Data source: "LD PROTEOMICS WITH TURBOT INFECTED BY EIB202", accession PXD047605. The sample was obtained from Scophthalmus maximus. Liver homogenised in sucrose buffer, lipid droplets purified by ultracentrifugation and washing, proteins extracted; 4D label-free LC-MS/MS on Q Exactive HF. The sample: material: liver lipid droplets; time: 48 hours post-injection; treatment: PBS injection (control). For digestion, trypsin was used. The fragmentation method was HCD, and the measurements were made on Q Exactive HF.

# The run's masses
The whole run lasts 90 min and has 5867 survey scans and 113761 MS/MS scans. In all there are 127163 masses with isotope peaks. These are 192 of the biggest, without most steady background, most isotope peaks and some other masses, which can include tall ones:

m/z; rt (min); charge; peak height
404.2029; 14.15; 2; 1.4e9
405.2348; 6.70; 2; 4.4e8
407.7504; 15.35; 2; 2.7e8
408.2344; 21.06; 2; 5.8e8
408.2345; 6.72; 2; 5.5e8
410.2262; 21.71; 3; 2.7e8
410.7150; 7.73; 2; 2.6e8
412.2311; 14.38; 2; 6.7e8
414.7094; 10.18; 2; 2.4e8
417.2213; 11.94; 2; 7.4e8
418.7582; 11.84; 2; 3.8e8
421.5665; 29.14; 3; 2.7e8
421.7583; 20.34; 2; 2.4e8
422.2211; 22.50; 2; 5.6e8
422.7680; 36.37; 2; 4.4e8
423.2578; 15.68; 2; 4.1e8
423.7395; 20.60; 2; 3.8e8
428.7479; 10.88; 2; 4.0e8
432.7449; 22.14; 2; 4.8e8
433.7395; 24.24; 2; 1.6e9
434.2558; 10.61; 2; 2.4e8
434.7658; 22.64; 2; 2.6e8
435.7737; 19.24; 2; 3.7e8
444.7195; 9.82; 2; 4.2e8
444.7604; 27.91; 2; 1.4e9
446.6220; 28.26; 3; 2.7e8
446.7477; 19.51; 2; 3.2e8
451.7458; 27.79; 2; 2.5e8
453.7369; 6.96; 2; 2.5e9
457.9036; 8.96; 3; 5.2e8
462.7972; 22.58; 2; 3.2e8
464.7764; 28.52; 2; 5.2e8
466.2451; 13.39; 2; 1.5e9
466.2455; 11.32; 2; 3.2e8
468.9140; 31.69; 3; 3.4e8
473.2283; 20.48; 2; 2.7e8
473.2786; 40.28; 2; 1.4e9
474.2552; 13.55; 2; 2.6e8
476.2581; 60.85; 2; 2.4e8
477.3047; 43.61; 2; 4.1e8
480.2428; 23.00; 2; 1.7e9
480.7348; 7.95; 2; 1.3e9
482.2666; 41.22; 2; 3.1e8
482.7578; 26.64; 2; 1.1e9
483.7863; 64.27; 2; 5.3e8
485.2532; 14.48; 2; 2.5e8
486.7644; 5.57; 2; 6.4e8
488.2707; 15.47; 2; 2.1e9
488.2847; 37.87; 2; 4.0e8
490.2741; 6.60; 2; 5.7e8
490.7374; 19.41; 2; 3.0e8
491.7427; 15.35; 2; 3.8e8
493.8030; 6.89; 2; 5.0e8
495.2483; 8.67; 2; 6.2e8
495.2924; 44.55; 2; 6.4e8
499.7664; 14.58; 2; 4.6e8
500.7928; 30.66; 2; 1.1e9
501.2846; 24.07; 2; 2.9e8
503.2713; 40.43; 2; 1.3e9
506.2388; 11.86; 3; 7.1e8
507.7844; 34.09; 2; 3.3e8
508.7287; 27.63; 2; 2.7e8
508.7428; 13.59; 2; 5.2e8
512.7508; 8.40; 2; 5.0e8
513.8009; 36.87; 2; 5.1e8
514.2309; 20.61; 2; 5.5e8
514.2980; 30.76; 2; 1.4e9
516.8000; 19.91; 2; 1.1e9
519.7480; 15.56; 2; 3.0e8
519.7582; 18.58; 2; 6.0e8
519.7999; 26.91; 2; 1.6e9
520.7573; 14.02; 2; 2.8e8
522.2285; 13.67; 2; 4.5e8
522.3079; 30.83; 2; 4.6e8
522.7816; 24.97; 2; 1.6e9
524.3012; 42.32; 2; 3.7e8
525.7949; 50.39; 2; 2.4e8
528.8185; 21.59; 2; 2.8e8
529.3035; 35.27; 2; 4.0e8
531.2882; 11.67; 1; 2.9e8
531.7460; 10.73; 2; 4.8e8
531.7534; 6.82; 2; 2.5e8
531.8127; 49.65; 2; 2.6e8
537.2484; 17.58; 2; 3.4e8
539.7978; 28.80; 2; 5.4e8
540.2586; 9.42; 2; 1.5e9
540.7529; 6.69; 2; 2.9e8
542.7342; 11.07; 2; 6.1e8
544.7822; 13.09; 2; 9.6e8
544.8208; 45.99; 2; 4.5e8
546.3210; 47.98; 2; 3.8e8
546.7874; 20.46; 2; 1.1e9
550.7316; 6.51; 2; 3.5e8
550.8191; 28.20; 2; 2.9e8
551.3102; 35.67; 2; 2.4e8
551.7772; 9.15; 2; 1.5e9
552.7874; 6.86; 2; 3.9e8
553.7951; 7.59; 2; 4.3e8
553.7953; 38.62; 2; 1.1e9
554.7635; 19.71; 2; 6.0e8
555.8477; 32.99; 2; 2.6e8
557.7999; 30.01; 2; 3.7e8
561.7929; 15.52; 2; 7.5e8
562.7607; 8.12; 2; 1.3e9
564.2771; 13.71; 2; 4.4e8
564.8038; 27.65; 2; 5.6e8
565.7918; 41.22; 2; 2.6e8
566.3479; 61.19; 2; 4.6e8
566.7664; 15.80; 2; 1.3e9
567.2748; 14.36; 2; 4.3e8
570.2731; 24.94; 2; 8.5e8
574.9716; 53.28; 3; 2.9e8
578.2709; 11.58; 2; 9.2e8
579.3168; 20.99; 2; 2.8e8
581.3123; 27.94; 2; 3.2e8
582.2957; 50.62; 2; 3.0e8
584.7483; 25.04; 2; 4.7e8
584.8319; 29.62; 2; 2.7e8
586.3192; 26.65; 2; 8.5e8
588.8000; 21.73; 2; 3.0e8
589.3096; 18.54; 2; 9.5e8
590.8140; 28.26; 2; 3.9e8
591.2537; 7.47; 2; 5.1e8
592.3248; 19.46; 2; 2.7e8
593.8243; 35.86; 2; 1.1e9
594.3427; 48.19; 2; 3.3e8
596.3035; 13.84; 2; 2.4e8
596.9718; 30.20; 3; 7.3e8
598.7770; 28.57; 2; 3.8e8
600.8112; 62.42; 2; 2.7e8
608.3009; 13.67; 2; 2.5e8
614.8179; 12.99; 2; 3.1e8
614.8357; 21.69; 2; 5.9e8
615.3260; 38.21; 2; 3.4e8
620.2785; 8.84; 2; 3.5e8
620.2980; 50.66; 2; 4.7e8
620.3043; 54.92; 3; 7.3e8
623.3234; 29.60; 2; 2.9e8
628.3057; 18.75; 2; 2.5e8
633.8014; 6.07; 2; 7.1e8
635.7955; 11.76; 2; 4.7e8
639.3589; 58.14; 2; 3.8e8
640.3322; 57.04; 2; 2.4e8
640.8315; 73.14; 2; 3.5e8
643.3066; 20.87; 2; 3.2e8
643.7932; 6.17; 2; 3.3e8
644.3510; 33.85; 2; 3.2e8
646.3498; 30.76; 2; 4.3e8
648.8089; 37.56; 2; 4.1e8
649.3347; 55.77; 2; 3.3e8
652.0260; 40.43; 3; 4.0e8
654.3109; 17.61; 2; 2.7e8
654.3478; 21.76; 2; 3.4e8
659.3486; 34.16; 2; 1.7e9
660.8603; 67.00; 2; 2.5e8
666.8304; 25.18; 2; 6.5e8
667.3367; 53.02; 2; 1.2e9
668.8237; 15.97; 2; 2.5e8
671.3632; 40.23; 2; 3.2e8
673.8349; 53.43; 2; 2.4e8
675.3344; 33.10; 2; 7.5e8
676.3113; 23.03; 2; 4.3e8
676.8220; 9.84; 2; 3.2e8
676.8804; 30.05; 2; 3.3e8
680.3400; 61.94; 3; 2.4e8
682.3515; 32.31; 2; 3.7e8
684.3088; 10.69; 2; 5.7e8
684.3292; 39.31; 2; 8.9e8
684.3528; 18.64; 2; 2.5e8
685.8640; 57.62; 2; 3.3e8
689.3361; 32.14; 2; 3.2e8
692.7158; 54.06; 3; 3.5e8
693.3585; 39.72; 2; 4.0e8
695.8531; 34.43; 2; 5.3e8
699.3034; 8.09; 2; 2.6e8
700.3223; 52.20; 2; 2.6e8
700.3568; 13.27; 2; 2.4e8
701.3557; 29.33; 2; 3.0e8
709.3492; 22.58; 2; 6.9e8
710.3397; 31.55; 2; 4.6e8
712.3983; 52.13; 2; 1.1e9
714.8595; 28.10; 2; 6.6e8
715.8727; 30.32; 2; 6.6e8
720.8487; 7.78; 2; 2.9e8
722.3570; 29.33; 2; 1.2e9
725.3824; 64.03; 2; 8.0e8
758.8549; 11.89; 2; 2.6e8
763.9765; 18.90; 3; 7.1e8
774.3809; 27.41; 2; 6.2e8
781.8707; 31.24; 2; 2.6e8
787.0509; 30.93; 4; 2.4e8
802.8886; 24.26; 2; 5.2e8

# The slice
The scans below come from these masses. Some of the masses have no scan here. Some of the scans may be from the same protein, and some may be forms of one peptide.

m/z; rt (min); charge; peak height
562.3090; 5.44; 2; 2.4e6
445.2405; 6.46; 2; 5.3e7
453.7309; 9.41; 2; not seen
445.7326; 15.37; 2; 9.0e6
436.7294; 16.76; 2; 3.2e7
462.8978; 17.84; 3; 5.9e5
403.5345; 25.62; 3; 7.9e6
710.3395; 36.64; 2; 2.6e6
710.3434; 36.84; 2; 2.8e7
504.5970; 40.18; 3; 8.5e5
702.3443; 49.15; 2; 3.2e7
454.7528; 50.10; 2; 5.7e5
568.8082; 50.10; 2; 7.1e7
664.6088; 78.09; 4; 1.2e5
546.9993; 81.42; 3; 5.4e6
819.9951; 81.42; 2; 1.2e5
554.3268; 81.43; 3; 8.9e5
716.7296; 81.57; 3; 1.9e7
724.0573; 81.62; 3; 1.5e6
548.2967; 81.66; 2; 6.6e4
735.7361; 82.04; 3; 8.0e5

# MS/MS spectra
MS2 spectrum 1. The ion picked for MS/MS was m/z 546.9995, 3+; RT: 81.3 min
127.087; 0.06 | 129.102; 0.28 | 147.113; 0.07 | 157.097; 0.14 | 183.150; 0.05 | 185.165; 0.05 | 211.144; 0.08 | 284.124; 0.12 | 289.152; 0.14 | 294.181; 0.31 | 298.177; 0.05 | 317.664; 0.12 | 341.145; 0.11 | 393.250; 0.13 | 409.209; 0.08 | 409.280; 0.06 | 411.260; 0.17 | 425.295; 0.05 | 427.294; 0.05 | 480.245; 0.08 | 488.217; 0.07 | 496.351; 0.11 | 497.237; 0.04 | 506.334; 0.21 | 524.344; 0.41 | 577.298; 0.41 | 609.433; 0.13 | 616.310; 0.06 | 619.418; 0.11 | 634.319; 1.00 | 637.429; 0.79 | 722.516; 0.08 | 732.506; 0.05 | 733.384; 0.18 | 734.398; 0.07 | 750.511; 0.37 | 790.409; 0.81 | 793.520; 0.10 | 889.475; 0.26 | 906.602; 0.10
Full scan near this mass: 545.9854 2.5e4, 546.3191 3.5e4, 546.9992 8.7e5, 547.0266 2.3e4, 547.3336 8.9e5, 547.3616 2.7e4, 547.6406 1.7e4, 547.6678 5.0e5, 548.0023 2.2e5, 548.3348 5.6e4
Proposed sequence: LPLSIIIVGVGPADFK
Certainty: secure
From: Copine-3 (SMAX5B_002796, A0A2U9BE80)
Fragment matches: y1+ (147.113) | y2+ (294.181) | y3+ (409.209) | y4+ (480.245) | y5+ (577.298) | y5++ (289.152) | y6+ (634.319) | y6++ (317.664) | y7+ (733.384) | y8+ (790.409) | y9+ (889.475) | b2+ (211.144) | b4+ (411.260) | b5+ (524.344) | b6+ (637.429) | b7+ (750.511) | b9+ (906.602) | y1-H2O+ (129.102) | y6-H2O+ (616.310) | b4-H2O+ (393.250) | b5-H2O+ (506.334) | b6-H2O+ (619.418) | b7-H2O+ (732.506) | a2+ (183.150) | a5+ (496.351) | a6+ (609.433) | a7+ (722.516) | int. VG (157.097) | int. PAD (284.124) | int. PLS (298.177) | int. GPAD (341.145) | int. LSII (427.294)

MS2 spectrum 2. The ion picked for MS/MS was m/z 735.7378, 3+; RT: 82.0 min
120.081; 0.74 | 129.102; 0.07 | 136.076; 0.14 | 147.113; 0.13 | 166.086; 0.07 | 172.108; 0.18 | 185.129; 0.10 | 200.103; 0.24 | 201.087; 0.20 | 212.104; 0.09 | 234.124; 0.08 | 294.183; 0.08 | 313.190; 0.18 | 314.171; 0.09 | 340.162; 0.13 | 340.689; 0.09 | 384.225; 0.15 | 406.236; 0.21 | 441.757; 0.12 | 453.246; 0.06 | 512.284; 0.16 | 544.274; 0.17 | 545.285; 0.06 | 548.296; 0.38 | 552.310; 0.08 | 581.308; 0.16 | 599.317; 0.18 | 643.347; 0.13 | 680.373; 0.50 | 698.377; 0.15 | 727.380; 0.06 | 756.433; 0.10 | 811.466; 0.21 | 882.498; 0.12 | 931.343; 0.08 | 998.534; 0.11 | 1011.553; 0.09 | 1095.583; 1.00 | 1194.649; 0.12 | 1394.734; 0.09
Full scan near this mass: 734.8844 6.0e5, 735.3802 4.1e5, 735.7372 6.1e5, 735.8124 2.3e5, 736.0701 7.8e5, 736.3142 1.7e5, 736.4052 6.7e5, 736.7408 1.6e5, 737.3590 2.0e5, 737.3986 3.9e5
Proposed sequence: [+57.0215]-AALAQSVLAEVPNQLVSYFK
Certainty: favoured
From: Copine-3 (SMAX5B_002796, A0A2U9BE80), if the peptide is right
Fragment matches: y1+ (147.113) | y2+ (294.183) | y4+ (544.274) | y5+ (643.347) | y6+ (756.433) | y8+ (998.534) | y9+ (1095.583) | y9++ (548.296) | y10+ (1194.649) | y12+ (1394.734) | b2+ (200.103) | b3+ (313.190) | b4+ (384.225) | b5+ (512.284) | b6+ (599.317) | b7+ (698.377) | b8+ (811.466) | b9+ (882.498) | b10+ (1011.553) | y1-H2O+ (129.102) | b6-H2O+ (581.308) | b7-H2O+ (680.373) | a2+ (172.108) | int. AL (185.129) | int. AE (201.087) | int. PN (212.104) | int. LAE (314.171) | int. PNQ (340.162) | int. PNQL (453.246) | F immonium (120.081) | Y immonium (136.076)

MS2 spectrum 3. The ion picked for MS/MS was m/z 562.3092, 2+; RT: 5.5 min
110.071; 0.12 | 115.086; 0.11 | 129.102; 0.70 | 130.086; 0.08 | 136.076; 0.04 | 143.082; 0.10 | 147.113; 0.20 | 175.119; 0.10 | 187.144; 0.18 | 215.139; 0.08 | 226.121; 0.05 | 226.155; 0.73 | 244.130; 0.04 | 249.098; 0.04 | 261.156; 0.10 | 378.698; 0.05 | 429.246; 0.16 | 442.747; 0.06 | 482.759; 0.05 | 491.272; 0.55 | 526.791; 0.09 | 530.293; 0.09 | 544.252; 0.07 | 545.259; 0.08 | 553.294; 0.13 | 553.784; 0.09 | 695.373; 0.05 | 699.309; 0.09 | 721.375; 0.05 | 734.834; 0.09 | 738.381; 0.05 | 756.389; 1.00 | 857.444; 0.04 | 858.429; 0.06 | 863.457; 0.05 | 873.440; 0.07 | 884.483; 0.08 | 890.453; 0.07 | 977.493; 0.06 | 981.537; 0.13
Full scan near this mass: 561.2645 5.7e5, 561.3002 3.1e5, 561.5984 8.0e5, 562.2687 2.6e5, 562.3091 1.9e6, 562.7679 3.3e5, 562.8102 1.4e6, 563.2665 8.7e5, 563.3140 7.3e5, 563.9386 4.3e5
Proposed sequence: AAPKPETPANK
Certainty: secure
From: Copine-3 (SMAX5B_002796, A0A2U9BE80)
Fragment matches: y1+ (147.113) | y2+ (261.156) | y4+ (429.246) | y5+ (530.293) | y7+ (756.389) | y7++ (378.698) | y8+ (884.483) | y8++ (442.747) | y9+ (981.537) | y9++ (491.272) | y10++ (526.791) | b2+ (143.082) | b7+ (695.373) | b9+ (863.457) | y1-H2O+ (129.102) | y1-NH3+ (130.086) | y2-NH3+ (244.130) | y7-H2O+ (738.381) | y9-NH3++ (482.759) | a2+ (115.086) | int. PK (226.155)

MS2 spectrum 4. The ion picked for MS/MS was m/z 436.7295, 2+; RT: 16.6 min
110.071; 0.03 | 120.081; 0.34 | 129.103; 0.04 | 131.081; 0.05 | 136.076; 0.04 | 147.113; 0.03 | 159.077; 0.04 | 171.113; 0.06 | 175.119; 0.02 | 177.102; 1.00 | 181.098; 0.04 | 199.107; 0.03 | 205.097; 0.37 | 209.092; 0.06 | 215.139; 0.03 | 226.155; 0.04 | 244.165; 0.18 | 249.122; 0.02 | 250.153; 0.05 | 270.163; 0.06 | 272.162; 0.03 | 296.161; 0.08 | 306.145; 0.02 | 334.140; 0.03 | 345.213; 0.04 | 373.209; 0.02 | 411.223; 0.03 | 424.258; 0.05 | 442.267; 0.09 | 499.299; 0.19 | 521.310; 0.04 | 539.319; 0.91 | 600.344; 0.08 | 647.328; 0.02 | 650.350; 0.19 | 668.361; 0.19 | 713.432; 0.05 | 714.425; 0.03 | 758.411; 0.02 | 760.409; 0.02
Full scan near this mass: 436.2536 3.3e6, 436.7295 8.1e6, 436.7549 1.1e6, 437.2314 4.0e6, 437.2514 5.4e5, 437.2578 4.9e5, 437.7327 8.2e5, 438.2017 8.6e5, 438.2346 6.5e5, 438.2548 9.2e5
Proposed sequence: GFEPPTPK
Certainty: secure
From: Copine-3 (SMAX5B_002796, A0A2U9BE80)
Fragment matches: y1+ (147.113) | y2+ (244.165) | y3+ (345.213) | y4+ (442.267) | y5+ (539.319) | y5++ (270.163) | y6+ (668.361) | b2+ (205.097) | b3+ (334.140) | y1-H2O+ (129.103) | y2-H2O+ (226.155) | y4-H2O+ (424.258) | y5-H2O+ (521.310) | y6-H2O+ (650.350) | a2+ (177.102) | a3+ (306.145) | int. PT-CO (171.113) | int. PT-H2O (181.098) | int. PT (199.107) | int. PPT (296.161) | F immonium (120.081)
Probably co-isolated: SALTPGGLR [z=2] - b2+ (159.077) | y1+ (175.119) | b3+ (272.162) | b4+ (373.209) | y5+ (499.299) | y6+ (600.344) | y7+ (713.432)

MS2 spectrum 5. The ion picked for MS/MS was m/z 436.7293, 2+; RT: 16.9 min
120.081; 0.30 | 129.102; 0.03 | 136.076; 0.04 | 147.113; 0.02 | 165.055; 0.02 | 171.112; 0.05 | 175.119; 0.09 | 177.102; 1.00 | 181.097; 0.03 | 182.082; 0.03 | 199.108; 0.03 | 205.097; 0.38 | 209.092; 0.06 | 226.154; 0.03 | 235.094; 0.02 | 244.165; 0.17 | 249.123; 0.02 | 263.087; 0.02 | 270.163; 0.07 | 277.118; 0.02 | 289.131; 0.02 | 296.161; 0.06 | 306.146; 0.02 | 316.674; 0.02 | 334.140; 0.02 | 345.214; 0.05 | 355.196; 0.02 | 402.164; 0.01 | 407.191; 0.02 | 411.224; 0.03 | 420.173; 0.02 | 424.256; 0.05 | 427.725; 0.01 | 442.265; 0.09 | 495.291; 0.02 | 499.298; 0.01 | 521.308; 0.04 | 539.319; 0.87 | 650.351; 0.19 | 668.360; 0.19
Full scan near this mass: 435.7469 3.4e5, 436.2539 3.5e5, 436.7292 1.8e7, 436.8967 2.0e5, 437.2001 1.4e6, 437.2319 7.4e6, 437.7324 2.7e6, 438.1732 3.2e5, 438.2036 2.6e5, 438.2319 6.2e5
Same precursor as scan 4 and at about the same time. Shared peaks include scan 4's b3+, y1+, y2+, y3+, y4+, y5+, y5++ and y6+.
Proposed sequence: GFEPPTPK
Certainty: secure
From: Copine-3 (SMAX5B_002796, A0A2U9BE80)
Fragment matches: y1+ (147.113) | y2+ (244.165) | y3+ (345.214) | y4+ (442.265) | y5+ (539.319) | y5++ (270.163) | y6+ (668.360) | b2+ (205.097) | b3+ (334.140) | y1-H2O+ (129.102) | y2-H2O+ (226.154) | y4-H2O+ (424.256) | y5-H2O+ (521.308) | y6-H2O+ (650.351) | a2+ (177.102) | a3+ (306.146) | prec-H2O++ (427.725) | int. PT-CO (171.112) | int. PT-H2O (181.097) | int. PT (199.108) | int. FE-CO (249.123) | int. FE (277.118) | int. PPT (296.161) | F immonium (120.081)

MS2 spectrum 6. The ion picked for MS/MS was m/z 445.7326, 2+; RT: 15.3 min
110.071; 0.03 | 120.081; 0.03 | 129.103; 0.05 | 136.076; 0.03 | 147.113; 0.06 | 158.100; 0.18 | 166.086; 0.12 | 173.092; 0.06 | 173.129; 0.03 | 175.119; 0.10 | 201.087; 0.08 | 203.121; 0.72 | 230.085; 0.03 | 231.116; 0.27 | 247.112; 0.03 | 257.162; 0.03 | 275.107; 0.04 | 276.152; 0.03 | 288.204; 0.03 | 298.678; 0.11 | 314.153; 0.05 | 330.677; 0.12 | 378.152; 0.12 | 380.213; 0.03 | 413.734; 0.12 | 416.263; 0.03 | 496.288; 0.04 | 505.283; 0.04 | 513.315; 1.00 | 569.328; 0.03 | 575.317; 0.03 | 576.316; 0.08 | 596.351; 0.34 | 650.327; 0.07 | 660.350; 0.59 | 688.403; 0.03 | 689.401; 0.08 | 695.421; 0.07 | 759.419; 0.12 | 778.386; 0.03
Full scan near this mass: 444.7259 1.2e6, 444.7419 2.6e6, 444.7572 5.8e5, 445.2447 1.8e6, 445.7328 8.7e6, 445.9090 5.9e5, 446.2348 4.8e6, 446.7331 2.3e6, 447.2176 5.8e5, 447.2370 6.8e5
Proposed sequence: MVM[+15.9949]PQLR
Certainty: secure
From: Copine-3 (SMAX5B_002796, A0A2U9BE80)
Fragment matches: y1+ (175.119) | y2+ (288.204) | y3+ (416.263) | y4+ (513.315) | y4++ (257.162) | y5+ (660.350) | y5++ (330.677) | y6+ (759.419) | y6++ (380.213) | b2+ (231.116) | b3+ (378.152) | y4-NH3+ (496.288) | y5-CH4SO+ (596.351) | y5-CH4SO++ (298.678) | y6-CH4SO+ (695.421) | b3-CH4SO+ (314.153) | a2+ (203.121) | prec-CH4SO++ (413.734) | int. VM[+15.9949] (247.112)

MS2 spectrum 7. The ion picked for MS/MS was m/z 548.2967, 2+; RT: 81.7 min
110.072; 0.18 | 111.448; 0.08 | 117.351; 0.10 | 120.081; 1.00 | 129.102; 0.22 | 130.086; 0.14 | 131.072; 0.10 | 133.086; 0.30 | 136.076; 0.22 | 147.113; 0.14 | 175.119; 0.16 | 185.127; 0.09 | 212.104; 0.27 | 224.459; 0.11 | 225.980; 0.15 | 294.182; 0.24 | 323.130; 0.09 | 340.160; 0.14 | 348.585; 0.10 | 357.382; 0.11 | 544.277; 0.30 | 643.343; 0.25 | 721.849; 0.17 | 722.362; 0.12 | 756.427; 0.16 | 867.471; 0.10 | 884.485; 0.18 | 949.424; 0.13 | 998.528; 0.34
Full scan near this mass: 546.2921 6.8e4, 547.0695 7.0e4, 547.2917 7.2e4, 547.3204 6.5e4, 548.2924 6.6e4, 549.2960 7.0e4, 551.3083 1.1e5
Proposed sequence: PNQLVSYFK
Certainty: secure
From: Copine-3 (SMAX5B_002796, A0A2U9BE80)
Fragment matches: y1+ (147.113) | y2+ (294.182) | y4+ (544.277) | y5+ (643.343) | y6+ (756.427) | y7+ (884.485) | y8+ (998.528) | b2+ (212.104) | b3+ (340.160) | y1-H2O+ (129.102) | y1-NH3+ (130.086) | b3-NH3+ (323.130) | F immonium (120.081) | Y immonium (136.076)

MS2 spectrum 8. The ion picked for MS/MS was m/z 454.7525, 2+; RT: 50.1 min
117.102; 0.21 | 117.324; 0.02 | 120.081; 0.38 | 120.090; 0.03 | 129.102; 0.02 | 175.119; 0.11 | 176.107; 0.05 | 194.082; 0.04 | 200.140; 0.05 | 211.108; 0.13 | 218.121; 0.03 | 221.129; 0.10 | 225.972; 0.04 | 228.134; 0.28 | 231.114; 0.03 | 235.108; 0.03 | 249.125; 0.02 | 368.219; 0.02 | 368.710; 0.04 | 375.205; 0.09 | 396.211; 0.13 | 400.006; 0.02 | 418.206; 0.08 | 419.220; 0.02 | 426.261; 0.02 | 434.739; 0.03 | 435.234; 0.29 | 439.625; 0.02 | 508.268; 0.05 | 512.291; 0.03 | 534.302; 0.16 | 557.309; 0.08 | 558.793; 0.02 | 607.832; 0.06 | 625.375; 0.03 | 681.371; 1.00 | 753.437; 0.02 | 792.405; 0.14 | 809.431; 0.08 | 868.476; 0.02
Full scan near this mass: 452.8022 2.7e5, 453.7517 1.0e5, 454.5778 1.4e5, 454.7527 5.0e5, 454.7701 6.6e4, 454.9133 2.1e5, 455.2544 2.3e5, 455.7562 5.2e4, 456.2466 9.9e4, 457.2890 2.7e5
Proposed sequence: VQFVPYR
Certainty: secure
From: Copine-3 (SMAX5B_002796, A0A2U9BE80)
Fragment matches: y1+ (175.119) | y3+ (435.234) | y4+ (534.302) | y5+ (681.371) | y6+ (809.431) | b2+ (228.134) | b3+ (375.205) | y3-NH3+ (418.206) | y6-NH3+ (792.405) | b2-NH3+ (211.108) | a2+ (200.140) | F immonium (120.081)

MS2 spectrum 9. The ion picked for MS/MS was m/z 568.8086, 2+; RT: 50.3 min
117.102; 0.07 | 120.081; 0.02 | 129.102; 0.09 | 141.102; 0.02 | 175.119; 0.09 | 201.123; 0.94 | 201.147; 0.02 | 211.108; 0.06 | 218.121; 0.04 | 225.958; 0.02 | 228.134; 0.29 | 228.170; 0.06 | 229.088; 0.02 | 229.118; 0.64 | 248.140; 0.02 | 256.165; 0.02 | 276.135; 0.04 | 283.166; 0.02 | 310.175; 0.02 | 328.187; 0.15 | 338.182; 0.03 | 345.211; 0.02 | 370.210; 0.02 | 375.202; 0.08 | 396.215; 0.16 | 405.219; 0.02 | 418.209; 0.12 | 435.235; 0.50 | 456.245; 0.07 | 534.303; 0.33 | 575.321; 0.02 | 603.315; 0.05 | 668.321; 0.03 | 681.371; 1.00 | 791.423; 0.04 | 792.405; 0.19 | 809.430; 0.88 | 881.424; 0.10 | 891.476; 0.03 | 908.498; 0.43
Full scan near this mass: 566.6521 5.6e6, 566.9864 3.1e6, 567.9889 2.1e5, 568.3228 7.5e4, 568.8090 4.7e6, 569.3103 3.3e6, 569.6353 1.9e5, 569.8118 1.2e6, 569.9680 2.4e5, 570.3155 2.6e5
Compared with scan 8, this peptide measures about 228.11 Da heavier. The two peak together, so the shorter may have broken off the longer in the ion source. Recurring here: that scan's y1+, y3+, y4+, y5+ and y6+. Shifted by that mass: scan 8's b2+ to 456.245 (b4+ here), b3+ to 603.315 (b5+ here).
Proposed sequence: DIVQFVPYR
Certainty: secure
From: Copine-3 (SMAX5B_002796, A0A2U9BE80)
Fragment matches: y1+ (175.119) | y2+ (338.182) | y3+ (435.235) | y4+ (534.303) | y5+ (681.371) | y6+ (809.430) | y6++ (405.219) | y7+ (908.498) | b2+ (229.118) | b3+ (328.187) | b4+ (456.245) | b5+ (603.315) | y3-NH3+ (418.209) | y6-NH3+ (792.405) | y7-NH3+ (891.476) | b2-H2O+ (211.108) | b3-H2O+ (310.175) | a2+ (201.123) | a5+ (575.321) | int. VQ (228.134) | int. QF-CO (248.140) | int. QF (276.135) | int. VQF (375.202) | F immonium (120.081)

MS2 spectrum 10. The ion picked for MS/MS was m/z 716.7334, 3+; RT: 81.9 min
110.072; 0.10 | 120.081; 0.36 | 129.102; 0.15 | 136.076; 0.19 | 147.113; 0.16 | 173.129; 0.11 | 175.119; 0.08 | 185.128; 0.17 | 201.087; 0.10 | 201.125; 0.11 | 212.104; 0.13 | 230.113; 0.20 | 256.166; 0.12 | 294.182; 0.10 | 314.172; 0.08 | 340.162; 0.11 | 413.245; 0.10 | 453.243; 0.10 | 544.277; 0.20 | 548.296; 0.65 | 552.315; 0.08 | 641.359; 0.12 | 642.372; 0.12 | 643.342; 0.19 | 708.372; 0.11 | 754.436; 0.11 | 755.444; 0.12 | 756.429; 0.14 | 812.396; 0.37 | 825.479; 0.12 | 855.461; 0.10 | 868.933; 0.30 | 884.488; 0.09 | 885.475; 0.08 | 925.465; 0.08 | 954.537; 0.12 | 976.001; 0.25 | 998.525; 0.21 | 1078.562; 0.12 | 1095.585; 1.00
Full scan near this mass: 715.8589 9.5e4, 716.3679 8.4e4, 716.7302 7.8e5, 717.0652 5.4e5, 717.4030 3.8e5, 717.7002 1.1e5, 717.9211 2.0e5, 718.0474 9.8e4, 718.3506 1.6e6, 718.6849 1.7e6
Against scan 7, the neutral mass is about 1052.60 Da heavier. Recurring here: scan 7's y1+, y2+, y4+, y5+, y6+, y7+ and y8+.
Proposed sequence: AALAQSVLAEVPNQLVSYFK
Certainty: probable
From: Copine-3 (SMAX5B_002796, A0A2U9BE80)
Fragment matches: y1+ (147.113) | y2+ (294.182) | y4+ (544.277) | y5+ (643.342) | y6+ (756.429) | y7+ (884.488) | y8+ (998.525) | y9+ (1095.585) | y9++ (548.296) | b3+ (256.166) | b7+ (641.359) | b8+ (754.436) | b9+ (825.479) | b10+ (954.537) | y1-H2O+ (129.102) | y9-NH3+ (1078.562) | int. AL (185.128) | int. AE (201.087) | int. PN (212.104) | int. LAE (314.172) | int. PNQ (340.162) | int. PNQL (453.243) | int. PNQLV (552.315) | F immonium (120.081) | Y immonium (136.076)

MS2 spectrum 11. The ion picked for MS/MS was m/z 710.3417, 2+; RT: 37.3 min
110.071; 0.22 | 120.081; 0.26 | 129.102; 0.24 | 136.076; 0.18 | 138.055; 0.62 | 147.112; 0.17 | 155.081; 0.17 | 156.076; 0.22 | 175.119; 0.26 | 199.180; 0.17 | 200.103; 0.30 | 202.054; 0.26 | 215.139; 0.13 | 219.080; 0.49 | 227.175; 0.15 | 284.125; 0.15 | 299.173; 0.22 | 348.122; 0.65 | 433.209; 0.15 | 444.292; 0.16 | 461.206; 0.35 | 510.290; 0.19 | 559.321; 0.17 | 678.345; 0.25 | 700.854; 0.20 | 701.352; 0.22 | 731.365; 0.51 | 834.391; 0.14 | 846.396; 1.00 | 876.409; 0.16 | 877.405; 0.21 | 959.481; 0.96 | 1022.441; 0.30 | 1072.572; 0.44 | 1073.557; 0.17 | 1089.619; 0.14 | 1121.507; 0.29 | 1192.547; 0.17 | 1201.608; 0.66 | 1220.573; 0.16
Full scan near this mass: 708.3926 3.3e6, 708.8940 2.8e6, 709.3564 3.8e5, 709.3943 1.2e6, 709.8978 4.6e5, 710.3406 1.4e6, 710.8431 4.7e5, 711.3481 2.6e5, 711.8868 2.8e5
Proposed sequence: AM[+15.9949]ELLDGDDGVLR
Certainty: secure
From: Copine-3 (SMAX5B_002796, A0A2U9BE80)
Fragment matches: y1+ (175.119) | y4+ (444.292) | y5+ (559.321) | y7+ (731.365) | y8+ (846.396) | y9+ (959.481) | y10+ (1072.572) | y11+ (1201.608) | b2+ (219.080) | b3+ (348.122) | b4+ (461.206) | b2-CH4SO+ (155.081) | b3-CH4SO+ (284.125) | b5-CH4SO+ (510.290) | a4+ (433.209) | prec-CH4SO++ (678.345) | int. LL-CO (199.180) | int. LL (227.175)

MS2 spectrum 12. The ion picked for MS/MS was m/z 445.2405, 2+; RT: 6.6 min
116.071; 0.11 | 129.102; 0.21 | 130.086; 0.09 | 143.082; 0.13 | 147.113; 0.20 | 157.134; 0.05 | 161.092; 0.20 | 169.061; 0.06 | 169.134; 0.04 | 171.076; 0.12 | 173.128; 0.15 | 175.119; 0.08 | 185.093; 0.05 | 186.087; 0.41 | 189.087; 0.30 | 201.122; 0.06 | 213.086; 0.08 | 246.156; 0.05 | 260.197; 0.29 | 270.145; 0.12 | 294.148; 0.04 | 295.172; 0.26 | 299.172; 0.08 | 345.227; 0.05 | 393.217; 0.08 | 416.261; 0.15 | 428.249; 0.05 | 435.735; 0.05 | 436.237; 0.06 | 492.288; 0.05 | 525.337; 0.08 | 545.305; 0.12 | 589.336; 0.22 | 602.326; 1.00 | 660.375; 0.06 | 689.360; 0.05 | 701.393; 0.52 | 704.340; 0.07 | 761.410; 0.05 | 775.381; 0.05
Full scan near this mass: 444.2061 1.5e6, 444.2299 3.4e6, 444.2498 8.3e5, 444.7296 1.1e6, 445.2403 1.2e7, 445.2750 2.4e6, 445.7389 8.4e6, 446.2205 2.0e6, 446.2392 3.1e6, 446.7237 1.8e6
Proposed sequence: STVGEAVAR
Certainty: secure
From: Copine-3 (SMAX5B_002796, A0A2U9BE80)
Fragment matches: y1+ (175.119) | y2+ (246.156) | y3+ (345.227) | y4+ (416.261) | y5+ (545.305) | y6+ (602.326) | y7+ (701.393) | b2+ (189.087) | b2-H2O+ (171.076) | b3-H2O+ (270.145) | a2+ (161.092) | prec-H2O++ (436.237) | int. TV-CO (173.128) | int. TV (201.122)

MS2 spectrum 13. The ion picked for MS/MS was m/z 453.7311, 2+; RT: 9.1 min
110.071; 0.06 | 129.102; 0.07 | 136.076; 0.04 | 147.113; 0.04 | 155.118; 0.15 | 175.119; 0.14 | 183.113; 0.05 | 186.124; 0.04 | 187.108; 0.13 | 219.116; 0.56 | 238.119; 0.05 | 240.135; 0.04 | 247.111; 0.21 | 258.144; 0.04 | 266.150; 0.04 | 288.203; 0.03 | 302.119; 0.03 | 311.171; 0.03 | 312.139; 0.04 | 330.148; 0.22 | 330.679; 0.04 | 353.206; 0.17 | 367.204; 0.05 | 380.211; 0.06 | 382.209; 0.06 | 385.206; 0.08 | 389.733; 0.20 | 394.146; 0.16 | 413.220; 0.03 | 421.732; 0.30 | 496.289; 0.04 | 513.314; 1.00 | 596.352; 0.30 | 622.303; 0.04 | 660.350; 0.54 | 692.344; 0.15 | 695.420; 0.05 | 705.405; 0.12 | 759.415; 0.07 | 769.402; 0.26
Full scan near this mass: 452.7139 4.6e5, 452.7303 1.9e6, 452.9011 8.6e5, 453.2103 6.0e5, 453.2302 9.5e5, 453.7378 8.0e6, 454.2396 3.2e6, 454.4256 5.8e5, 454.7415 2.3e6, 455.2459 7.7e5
Relative to scan 6, this peptide measures about 16.00 Da heavier. The peaks in common include that scan's y1+, y2+, y4+, y5+, y5++, y6+ and y6++. Shifted by that mass: scan 6's b2+ to 247.111, b3+ to 394.146.
Proposed sequence: M[+15.9949]VM[+15.9949]PQLR
Certainty: secure
From: Copine-3 (SMAX5B_002796, A0A2U9BE80)
Fragment matches: y1+ (175.119) | y2+ (288.203) | y4+ (513.314) | y5+ (660.350) | y5++ (330.679) | y6+ (759.415) | y6++ (380.211) | b2+ (247.111) | b3+ (394.146) | y4-NH3+ (496.289) | y5-CH4SO+ (596.352) | y6-CH4SO+ (695.420) | b2-CH4SO+ (183.113) | b3-CH4SO+ (330.148) | a2+ (219.116) | prec-CH4SO++ (421.732)

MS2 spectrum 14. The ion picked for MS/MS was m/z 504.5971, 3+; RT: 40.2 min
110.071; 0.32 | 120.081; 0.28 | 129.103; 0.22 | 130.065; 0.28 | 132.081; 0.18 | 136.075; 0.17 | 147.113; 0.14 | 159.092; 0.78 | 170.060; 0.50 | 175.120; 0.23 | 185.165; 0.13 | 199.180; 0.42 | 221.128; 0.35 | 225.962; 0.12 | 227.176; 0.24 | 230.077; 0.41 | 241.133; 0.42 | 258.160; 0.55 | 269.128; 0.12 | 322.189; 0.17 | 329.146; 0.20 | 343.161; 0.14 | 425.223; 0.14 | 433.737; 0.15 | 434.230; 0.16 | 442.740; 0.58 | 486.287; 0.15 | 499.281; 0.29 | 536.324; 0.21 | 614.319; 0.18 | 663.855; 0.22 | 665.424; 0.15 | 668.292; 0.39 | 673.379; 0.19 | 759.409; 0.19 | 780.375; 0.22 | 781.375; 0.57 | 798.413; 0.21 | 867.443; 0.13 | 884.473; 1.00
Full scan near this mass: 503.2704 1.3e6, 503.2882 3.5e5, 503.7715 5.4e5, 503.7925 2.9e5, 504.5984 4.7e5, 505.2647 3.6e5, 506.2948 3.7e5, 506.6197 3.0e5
Proposed sequence: WVNDLPNHTIFR
Certainty: secure
From: Putative nuclear pore complex protein Nup88 (SMAX5B_019939, A0A2U9B4G2)
Fragment matches: y1+ (175.120) | y2+ (322.189) | y4+ (536.324) | y5+ (673.379) | y7+ (884.473) | y7++ (442.740) | y8++ (499.281) | y7-NH3+ (867.443) | y7-H2O++ (433.737) | y7-NH3++ (434.230) | a2+ (258.160) | int. ND (230.077) | int. VND (329.146) | int. NDL (343.161) | H immonium (110.071) | F immonium (120.081) | W immonium (159.092)

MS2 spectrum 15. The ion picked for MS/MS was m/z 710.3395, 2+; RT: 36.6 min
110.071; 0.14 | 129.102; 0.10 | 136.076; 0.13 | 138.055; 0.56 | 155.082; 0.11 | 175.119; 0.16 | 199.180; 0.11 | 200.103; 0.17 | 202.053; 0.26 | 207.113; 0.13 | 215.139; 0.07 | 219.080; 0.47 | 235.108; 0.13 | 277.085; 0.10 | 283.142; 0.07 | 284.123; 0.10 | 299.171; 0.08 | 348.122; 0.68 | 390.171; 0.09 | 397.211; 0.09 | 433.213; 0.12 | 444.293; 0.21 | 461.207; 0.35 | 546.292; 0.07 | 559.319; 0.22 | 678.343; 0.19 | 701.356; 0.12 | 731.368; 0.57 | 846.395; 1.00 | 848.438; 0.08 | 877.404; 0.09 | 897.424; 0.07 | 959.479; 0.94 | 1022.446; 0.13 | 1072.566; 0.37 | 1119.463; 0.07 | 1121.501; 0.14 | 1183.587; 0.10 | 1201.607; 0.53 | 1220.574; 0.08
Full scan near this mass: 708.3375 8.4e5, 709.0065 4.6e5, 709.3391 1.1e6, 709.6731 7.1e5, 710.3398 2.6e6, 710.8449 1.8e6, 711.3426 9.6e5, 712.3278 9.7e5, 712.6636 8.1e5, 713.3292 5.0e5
The same precursor as scan 11. The peaks in common include scan 11's y1+, y4+, y5+, y7+, y8+, y9+, y10+ and y11+.
Proposed sequence: AM[+15.9949]ELLDGDDGVLR
Certainty: probable
From: Copine-3 (SMAX5B_002796, A0A2U9BE80)
Fragment matches: y1+ (175.119) | y4+ (444.293) | y5+ (559.319) | y7+ (731.368) | y8+ (846.395) | y9+ (959.479) | y10+ (1072.566) | y11+ (1201.607) | b2+ (219.080) | b3+ (348.122) | b4+ (461.207) | y11-H2O+ (1183.587) | b2-CH4SO+ (155.082) | b3-CH4SO+ (284.123) | b4-CH4SO+ (397.211) | a4+ (433.213) | prec-CH4SO++ (678.343) | int. M[+15.9949]E (277.085) | int. M[+15.9949]EL (390.171)

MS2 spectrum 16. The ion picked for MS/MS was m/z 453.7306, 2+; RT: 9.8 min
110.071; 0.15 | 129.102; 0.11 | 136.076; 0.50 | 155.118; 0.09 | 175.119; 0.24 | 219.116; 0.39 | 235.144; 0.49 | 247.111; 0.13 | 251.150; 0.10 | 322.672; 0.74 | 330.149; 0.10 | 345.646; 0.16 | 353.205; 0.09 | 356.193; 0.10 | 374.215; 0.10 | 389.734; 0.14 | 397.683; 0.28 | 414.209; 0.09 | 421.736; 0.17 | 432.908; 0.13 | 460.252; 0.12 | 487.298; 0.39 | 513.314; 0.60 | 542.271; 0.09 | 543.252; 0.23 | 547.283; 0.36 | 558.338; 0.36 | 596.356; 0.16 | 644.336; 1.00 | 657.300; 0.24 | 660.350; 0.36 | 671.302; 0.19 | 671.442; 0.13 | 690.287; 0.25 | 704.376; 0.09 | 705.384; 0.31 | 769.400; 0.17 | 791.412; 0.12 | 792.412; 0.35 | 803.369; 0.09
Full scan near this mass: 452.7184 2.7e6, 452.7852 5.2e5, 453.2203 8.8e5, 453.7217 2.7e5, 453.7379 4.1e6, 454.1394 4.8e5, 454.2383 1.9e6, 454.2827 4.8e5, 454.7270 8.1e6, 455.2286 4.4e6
The same precursor as scan 13. The peaks in common include scan 13's b2+, y1+, y4+ and y5+.
Proposed sequence: M[+15.9949]VM[+15.9949]PQLR
Certainty: secure
From: Copine-3 (SMAX5B_002796, A0A2U9BE80)
Fragment matches: y1+ (175.119) | y4+ (513.314) | y5+ (660.350) | b2+ (247.111) | b3-CH4SO+ (330.149) | a2+ (219.116)

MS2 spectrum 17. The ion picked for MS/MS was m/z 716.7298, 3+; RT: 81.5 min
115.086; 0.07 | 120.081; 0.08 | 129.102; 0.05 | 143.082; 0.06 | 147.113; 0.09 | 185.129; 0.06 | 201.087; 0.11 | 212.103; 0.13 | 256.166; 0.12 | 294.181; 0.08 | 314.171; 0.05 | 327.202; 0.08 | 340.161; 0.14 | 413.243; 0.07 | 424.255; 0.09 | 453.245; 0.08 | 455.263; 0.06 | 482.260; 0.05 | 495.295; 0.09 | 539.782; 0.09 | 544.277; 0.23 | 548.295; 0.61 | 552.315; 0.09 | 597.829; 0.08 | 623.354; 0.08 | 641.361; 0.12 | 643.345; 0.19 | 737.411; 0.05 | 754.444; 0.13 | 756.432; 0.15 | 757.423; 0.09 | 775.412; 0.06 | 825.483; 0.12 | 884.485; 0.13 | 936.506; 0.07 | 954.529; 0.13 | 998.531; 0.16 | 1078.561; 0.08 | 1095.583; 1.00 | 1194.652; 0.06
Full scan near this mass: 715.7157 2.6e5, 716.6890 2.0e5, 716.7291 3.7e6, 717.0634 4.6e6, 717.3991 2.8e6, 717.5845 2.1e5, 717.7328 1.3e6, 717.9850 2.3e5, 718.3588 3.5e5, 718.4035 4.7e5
The same precursor as scan 10 and at about the same time. Shared peaks include scan 10's y2+, y4+, y5+, y6+, y7+, y8+, y9+ and y9++.
Proposed sequence: AALAQSVLAEVPNQLVSYFK
Certainty: secure
From: Copine-3 (SMAX5B_002796, A0A2U9BE80)
Fragment matches: y1+ (147.113) | y2+ (294.181) | y4+ (544.277) | y5+ (643.345) | y6+ (756.432) | y7+ (884.485) | y8+ (998.531) | y9+ (1095.583) | y9++ (548.295) | y10+ (1194.652) | y10++ (597.829) | b2+ (143.082) | b3+ (256.166) | b4+ (327.202) | b5+ (455.263) | b7+ (641.361) | b8+ (754.444) | b9+ (825.483) | b10+ (954.529) | y1-H2O+ (129.102) | y9-NH3+ (1078.561) | y9-NH3++ (539.782) | b7-H2O+ (623.354) | b10-H2O+ (936.506) | a2+ (115.086) | int. AL (185.129) | int. AE (201.087) | int. PN (212.103) | int. LAE (314.171) | int. PNQ (340.161) | int. PNQL (453.245) | int. PNQLV (552.315) | F immonium (120.081)

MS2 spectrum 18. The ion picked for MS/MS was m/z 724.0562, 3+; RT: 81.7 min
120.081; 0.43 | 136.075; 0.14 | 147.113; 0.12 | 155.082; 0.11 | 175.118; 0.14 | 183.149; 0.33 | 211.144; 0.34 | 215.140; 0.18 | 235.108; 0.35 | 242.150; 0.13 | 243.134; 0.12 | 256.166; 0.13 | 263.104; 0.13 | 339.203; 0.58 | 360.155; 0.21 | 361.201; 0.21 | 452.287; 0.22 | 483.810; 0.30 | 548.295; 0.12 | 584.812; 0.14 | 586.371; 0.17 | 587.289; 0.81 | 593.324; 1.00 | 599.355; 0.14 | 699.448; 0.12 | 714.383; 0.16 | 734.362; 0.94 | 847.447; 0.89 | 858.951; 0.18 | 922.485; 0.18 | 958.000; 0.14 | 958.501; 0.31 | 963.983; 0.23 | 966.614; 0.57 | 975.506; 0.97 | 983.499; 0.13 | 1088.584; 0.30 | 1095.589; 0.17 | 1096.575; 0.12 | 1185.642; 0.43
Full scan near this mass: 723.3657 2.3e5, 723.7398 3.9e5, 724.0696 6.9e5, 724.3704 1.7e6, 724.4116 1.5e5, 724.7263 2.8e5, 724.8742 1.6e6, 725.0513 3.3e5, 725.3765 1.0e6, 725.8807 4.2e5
Proposed sequence: AALAQSVLAEVPNQLVSYFK with a sodium ion in place of a proton (+21.982 Da) (unlocalised)
Certainty: outside chance
From: Copine-3 (SMAX5B_002796, A0A2U9BE80), if the peptide is right
Fragment matches: y1+ (147.113) | y9+ (1095.589) | y9++ (548.295) | y16++ (922.485) | y17++ (958.000) | b3+ (256.166) | b10-H2O+ (958.501) | F immonium (120.081) | Y immonium (136.075)

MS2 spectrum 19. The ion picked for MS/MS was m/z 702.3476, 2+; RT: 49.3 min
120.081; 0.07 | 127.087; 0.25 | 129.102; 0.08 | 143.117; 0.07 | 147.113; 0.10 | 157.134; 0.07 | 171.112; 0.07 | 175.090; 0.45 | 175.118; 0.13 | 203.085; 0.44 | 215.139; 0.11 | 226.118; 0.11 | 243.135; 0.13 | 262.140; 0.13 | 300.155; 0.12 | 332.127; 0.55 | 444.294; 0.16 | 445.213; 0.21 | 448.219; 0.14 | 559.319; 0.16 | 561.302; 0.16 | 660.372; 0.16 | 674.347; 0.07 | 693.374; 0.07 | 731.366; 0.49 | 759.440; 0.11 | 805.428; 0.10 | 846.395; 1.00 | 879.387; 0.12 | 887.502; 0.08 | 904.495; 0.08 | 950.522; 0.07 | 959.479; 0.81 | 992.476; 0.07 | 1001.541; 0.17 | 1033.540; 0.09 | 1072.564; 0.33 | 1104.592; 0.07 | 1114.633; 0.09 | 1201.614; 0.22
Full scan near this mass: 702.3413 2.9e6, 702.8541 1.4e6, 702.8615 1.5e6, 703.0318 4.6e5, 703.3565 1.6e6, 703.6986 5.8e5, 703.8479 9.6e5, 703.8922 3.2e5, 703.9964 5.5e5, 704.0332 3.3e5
Relative to scan 15, the neutral mass is about 15.98 Da lighter. The peaks in common include scan 15's y1+, y4+, y5+, y7+, y8+, y9+, y10+ and y11+. Shifted by that mass: scan 15's b4+ to 445.213.
Proposed sequence: AMELLDGDDGVLR
Certainty: secure
From: Copine-3 (SMAX5B_002796, A0A2U9BE80)
Fragment matches: y1+ (175.118) | y4+ (444.294) | y5+ (559.319) | y6+ (674.347) | y7+ (731.366) | y8+ (846.395) | y9+ (959.479) | y10+ (1072.564) | y11+ (1201.614) | b2+ (203.085) | b3+ (332.127) | b4+ (445.213) | a2+ (175.090) | int. EL-CO (215.139) | int. EL (243.135)

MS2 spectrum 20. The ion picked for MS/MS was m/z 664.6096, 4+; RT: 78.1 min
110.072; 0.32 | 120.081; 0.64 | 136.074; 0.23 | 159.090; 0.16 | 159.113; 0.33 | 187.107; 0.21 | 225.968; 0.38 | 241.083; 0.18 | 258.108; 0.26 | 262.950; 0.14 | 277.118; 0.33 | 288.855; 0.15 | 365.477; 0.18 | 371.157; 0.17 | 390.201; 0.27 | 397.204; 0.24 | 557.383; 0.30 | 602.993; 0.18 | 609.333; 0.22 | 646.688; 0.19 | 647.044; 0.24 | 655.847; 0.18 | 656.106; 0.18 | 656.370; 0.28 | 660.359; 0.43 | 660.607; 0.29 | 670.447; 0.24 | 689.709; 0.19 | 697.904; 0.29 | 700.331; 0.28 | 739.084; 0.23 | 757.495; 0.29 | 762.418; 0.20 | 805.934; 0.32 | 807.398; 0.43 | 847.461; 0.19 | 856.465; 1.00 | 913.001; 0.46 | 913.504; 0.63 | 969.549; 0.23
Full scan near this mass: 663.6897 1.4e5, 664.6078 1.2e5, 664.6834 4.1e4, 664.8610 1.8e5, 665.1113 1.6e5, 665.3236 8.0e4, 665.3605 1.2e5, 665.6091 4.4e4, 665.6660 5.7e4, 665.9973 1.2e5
Proposed sequence: QEAIFEIITSEHSYLHSLGILVR
Certainty: probable
From: Rho guanine nucleotide exchange factor (GEF) 16 (arhgef16, A0A8D3AHT7)
Fragment matches: y5+ (557.383) | y7+ (757.495) | y12++ (697.904) | y13++ (762.418) | y14++ (805.934) | y15++ (856.465) | y16++ (913.001) | y17++ (969.549) | y17+++ (646.688) | y18+++ (689.709) | b2+ (258.108) | y15-H2O++ (847.461) | b2-NH3+ (241.083) | b6-H2O+ (700.331) | prec-NH3++++ (660.359) | int. FE (277.118) | int. IFE (390.201) | H immonium (110.072) | F immonium (120.081) | Y immonium (136.074) | prec-NH3++++ M+1 (660.607) | y16++ M+1 (913.504)

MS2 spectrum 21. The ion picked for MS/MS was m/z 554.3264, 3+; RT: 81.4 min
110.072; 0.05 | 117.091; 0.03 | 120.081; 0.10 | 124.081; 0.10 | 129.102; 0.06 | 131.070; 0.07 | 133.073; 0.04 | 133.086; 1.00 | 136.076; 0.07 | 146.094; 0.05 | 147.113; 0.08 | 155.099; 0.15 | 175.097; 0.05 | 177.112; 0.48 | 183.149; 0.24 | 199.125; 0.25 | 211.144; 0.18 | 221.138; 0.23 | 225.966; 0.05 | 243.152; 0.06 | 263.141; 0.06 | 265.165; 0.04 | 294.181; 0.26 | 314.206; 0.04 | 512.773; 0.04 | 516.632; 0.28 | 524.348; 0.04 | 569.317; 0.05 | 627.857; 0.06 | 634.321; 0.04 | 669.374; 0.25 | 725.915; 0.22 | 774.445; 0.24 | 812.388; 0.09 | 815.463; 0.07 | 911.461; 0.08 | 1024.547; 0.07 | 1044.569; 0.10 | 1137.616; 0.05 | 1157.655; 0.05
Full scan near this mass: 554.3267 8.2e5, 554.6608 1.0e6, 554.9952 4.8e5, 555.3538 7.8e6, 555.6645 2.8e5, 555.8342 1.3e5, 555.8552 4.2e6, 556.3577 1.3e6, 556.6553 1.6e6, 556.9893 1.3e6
Compared with scan 1, this peptide measures about 21.98 Da heavier. Recurring here: scan 1's b2+, b5+, y1+ and y2+. Shifted by that mass: that scan's y8+ to 812.388, y9+ to 911.461.
Proposed sequence: LPLSIIIVGVGPADFK and a sodium ion in place of a proton (+21.982 Da), position not fixed by the fragments
Certainty: probable
From: Copine-3 (SMAX5B_002796, A0A2U9BE80)
Fragment matches: y1+ (147.113) | y2+ (294.181) | y8+ (812.388) | y9+ (911.461) | y10+ (1024.547) | y10++ (512.773) | y11+ (1137.616) | y11++ (569.317) | y13++ (669.374) | y14++ (725.915) | y15++ (774.445) | y15+++ (516.632) | b2+ (211.144) | b5+ (524.348) | y1-H2O+ (129.102) | a2+ (183.149) | int. LSI (314.206) | F immonium (120.081)

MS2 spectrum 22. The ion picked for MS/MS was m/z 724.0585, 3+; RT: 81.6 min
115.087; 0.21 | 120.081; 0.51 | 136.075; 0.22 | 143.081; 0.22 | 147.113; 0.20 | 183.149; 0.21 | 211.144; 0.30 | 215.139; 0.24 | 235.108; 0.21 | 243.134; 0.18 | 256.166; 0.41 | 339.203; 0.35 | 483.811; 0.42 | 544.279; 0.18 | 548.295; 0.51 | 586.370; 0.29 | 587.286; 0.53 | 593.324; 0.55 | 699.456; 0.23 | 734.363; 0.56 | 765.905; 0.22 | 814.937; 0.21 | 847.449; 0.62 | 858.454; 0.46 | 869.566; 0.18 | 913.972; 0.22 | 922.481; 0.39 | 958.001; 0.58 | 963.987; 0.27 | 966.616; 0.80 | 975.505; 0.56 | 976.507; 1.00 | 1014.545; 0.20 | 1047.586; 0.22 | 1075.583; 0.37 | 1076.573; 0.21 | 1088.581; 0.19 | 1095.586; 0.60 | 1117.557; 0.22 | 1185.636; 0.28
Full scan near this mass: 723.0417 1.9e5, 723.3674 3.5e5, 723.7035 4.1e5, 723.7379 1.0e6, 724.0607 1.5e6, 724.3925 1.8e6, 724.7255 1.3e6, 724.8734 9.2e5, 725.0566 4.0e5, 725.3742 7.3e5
Proposed sequence: AALAQSVLAEVPNQLVSYFK with a sodium ion in place of a proton (+21.982 Da); the site is not settled
Certainty: uncertain
From: Copine-3 (SMAX5B_002796, A0A2U9BE80), if the peptide is right
Fragment matches: y1+ (147.113) | y4+ (544.279) | y9+ (1095.586) | y9++ (548.295) | y14++ (814.937) | y15++ (858.454) | y16++ (922.481) | y17++ (958.001) | y18++ (1014.545) | b2+ (143.081) | b3+ (256.166) | b10+ (976.507) | b11+ (1075.583) | y16-NH3++ (913.972) | a2+ (115.087) | a11+ (1047.586) | F immonium (120.081) | Y immonium (136.075)

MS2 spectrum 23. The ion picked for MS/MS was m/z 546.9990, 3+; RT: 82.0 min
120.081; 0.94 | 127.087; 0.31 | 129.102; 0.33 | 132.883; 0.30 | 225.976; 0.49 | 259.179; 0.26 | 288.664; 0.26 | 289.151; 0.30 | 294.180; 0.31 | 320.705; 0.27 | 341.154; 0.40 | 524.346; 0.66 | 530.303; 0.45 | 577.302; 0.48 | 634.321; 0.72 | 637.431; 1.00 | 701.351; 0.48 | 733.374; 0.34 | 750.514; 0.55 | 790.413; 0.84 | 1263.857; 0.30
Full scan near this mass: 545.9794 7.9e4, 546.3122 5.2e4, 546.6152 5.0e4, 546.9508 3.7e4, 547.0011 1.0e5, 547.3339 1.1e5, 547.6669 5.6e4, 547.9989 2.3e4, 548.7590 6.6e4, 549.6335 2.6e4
Same precursor as scan 1. Recurring here: scan 1's b5+, b6+, b7+, y2+, y5+, y5++, y6+ and y8+.
Proposed sequence: LPLSIIIVGVGPADFK
Certainty: secure
From: Copine-3 (SMAX5B_002796, A0A2U9BE80)
Fragment matches: y2+ (294.180) | y5+ (577.302) | y5++ (289.151) | y6+ (634.321) | y8+ (790.413) | b5+ (524.346) | b6+ (637.431) | b7+ (750.514) | y1-H2O+ (129.102) | F immonium (120.081)

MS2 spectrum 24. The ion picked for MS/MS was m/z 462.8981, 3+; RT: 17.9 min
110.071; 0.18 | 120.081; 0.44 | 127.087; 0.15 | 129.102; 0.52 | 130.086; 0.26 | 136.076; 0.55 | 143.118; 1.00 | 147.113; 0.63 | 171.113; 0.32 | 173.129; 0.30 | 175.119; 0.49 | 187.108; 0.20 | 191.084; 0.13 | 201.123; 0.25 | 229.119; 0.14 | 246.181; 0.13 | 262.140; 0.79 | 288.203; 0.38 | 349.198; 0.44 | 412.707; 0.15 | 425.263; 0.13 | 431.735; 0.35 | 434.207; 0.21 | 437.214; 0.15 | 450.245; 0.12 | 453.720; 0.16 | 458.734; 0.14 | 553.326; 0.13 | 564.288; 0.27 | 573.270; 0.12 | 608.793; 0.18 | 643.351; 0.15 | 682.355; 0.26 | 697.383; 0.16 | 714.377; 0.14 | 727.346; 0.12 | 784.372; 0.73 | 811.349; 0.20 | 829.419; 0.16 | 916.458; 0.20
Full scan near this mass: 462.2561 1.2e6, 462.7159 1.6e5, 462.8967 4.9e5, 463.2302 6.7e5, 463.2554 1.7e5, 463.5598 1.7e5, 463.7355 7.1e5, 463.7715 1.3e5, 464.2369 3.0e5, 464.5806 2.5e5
Proposed sequence: GLANDSFEQHIR
Certainty: secure
From: Putative nuclear pore complex protein Nup88 (SMAX5B_019939, A0A2U9B4G2)
Fragment matches: y1+ (175.119) | y2+ (288.203) | y3+ (425.263) | y4+ (553.326) | y5+ (682.355) | y6+ (829.419) | y7+ (916.458) | y7++ (458.734) | y9++ (573.270) | y10++ (608.793) | b2+ (171.113) | a2+ (143.118) | H immonium (110.071) | F immonium (120.081)

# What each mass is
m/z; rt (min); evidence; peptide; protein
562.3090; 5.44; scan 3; AAPKPETPANK; Copine-3 (A0A2U9BE80)
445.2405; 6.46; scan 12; STVGEAVAR; Copine-3 (A0A2U9BE80)
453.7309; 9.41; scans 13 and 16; M[+15.9949]VM[+15.9949]PQLR; Copine-3 (A0A2U9BE80)
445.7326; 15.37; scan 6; MVM[+15.9949]PQLR; Copine-3 (A0A2U9BE80)
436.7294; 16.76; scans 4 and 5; GFEPPTPK; Copine-3 (A0A2U9BE80)
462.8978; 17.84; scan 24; GLANDSFEQHIR; Putative nuclear pore complex protein Nup88 (A0A2U9B4G2)
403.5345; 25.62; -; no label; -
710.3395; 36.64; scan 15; AM[+15.9949]ELLDGDDGVLR; Copine-3 (A0A2U9BE80)
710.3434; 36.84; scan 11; AM[+15.9949]ELLDGDDGVLR; Copine-3 (A0A2U9BE80)
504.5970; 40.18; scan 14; WVNDLPNHTIFR; Putative nuclear pore complex protein Nup88 (A0A2U9B4G2)
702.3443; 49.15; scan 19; AMELLDGDDGVLR; Copine-3 (A0A2U9BE80)
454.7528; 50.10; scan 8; VQFVPYR; Copine-3 (A0A2U9BE80)
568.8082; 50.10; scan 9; DIVQFVPYR; Copine-3 (A0A2U9BE80)
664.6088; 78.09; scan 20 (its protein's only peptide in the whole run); QEAIFEIITSEHSYLHSLGILVR; arhgef16 (rests on one peptide)
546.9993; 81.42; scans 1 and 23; LPLSIIIVGVGPADFK; Copine-3 (A0A2U9BE80)
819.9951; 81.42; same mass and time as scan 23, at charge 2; LPLSIIIVGVGPADFK; Copine-3 (A0A2U9BE80)
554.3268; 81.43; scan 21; LPLSIIIVGVGPADFK plus a sodium ion in place of a proton (+21.982 Da), site not determined; Copine-3 (A0A2U9BE80)
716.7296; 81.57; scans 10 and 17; AALAQSVLAEVPNQLVSYFK; Copine-3 (A0A2U9BE80)
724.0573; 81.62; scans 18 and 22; AALAQSVLAEVPNQLVSYFK plus a sodium ion in place of a proton (+21.982 Da), site not determined (only a guess); Copine-3 (A0A2U9BE80), if the peptide is right
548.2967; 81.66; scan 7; PNQLVSYFK; Copine-3 (A0A2U9BE80)
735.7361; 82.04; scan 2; [+57.0215]-AALAQSVLAEVPNQLVSYFK (uncertain); Copine-3 (A0A2U9BE80), if the peptide is right

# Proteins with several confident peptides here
- Scans 1, 3, 4, 5, 6, 7, 8, 9, 10, 11, 12, 13, 15, 16, 17, 19, 21 and 23: 10 peptides of Copine-3 (SMAX5B_002796, A0A2U9BE80). These scans cover residues 384-390, 447-493, 501-520 and 523-541 of its 542 residues. Scans 2, 18 and 22 may belong here too.
- Scans 14 and 24: 2 peptides of Putative nuclear pore complex protein Nup88 (SMAX5B_019939, A0A2U9B4G2). These scans cover residues 9-20 and 501-512 of its 719 residues.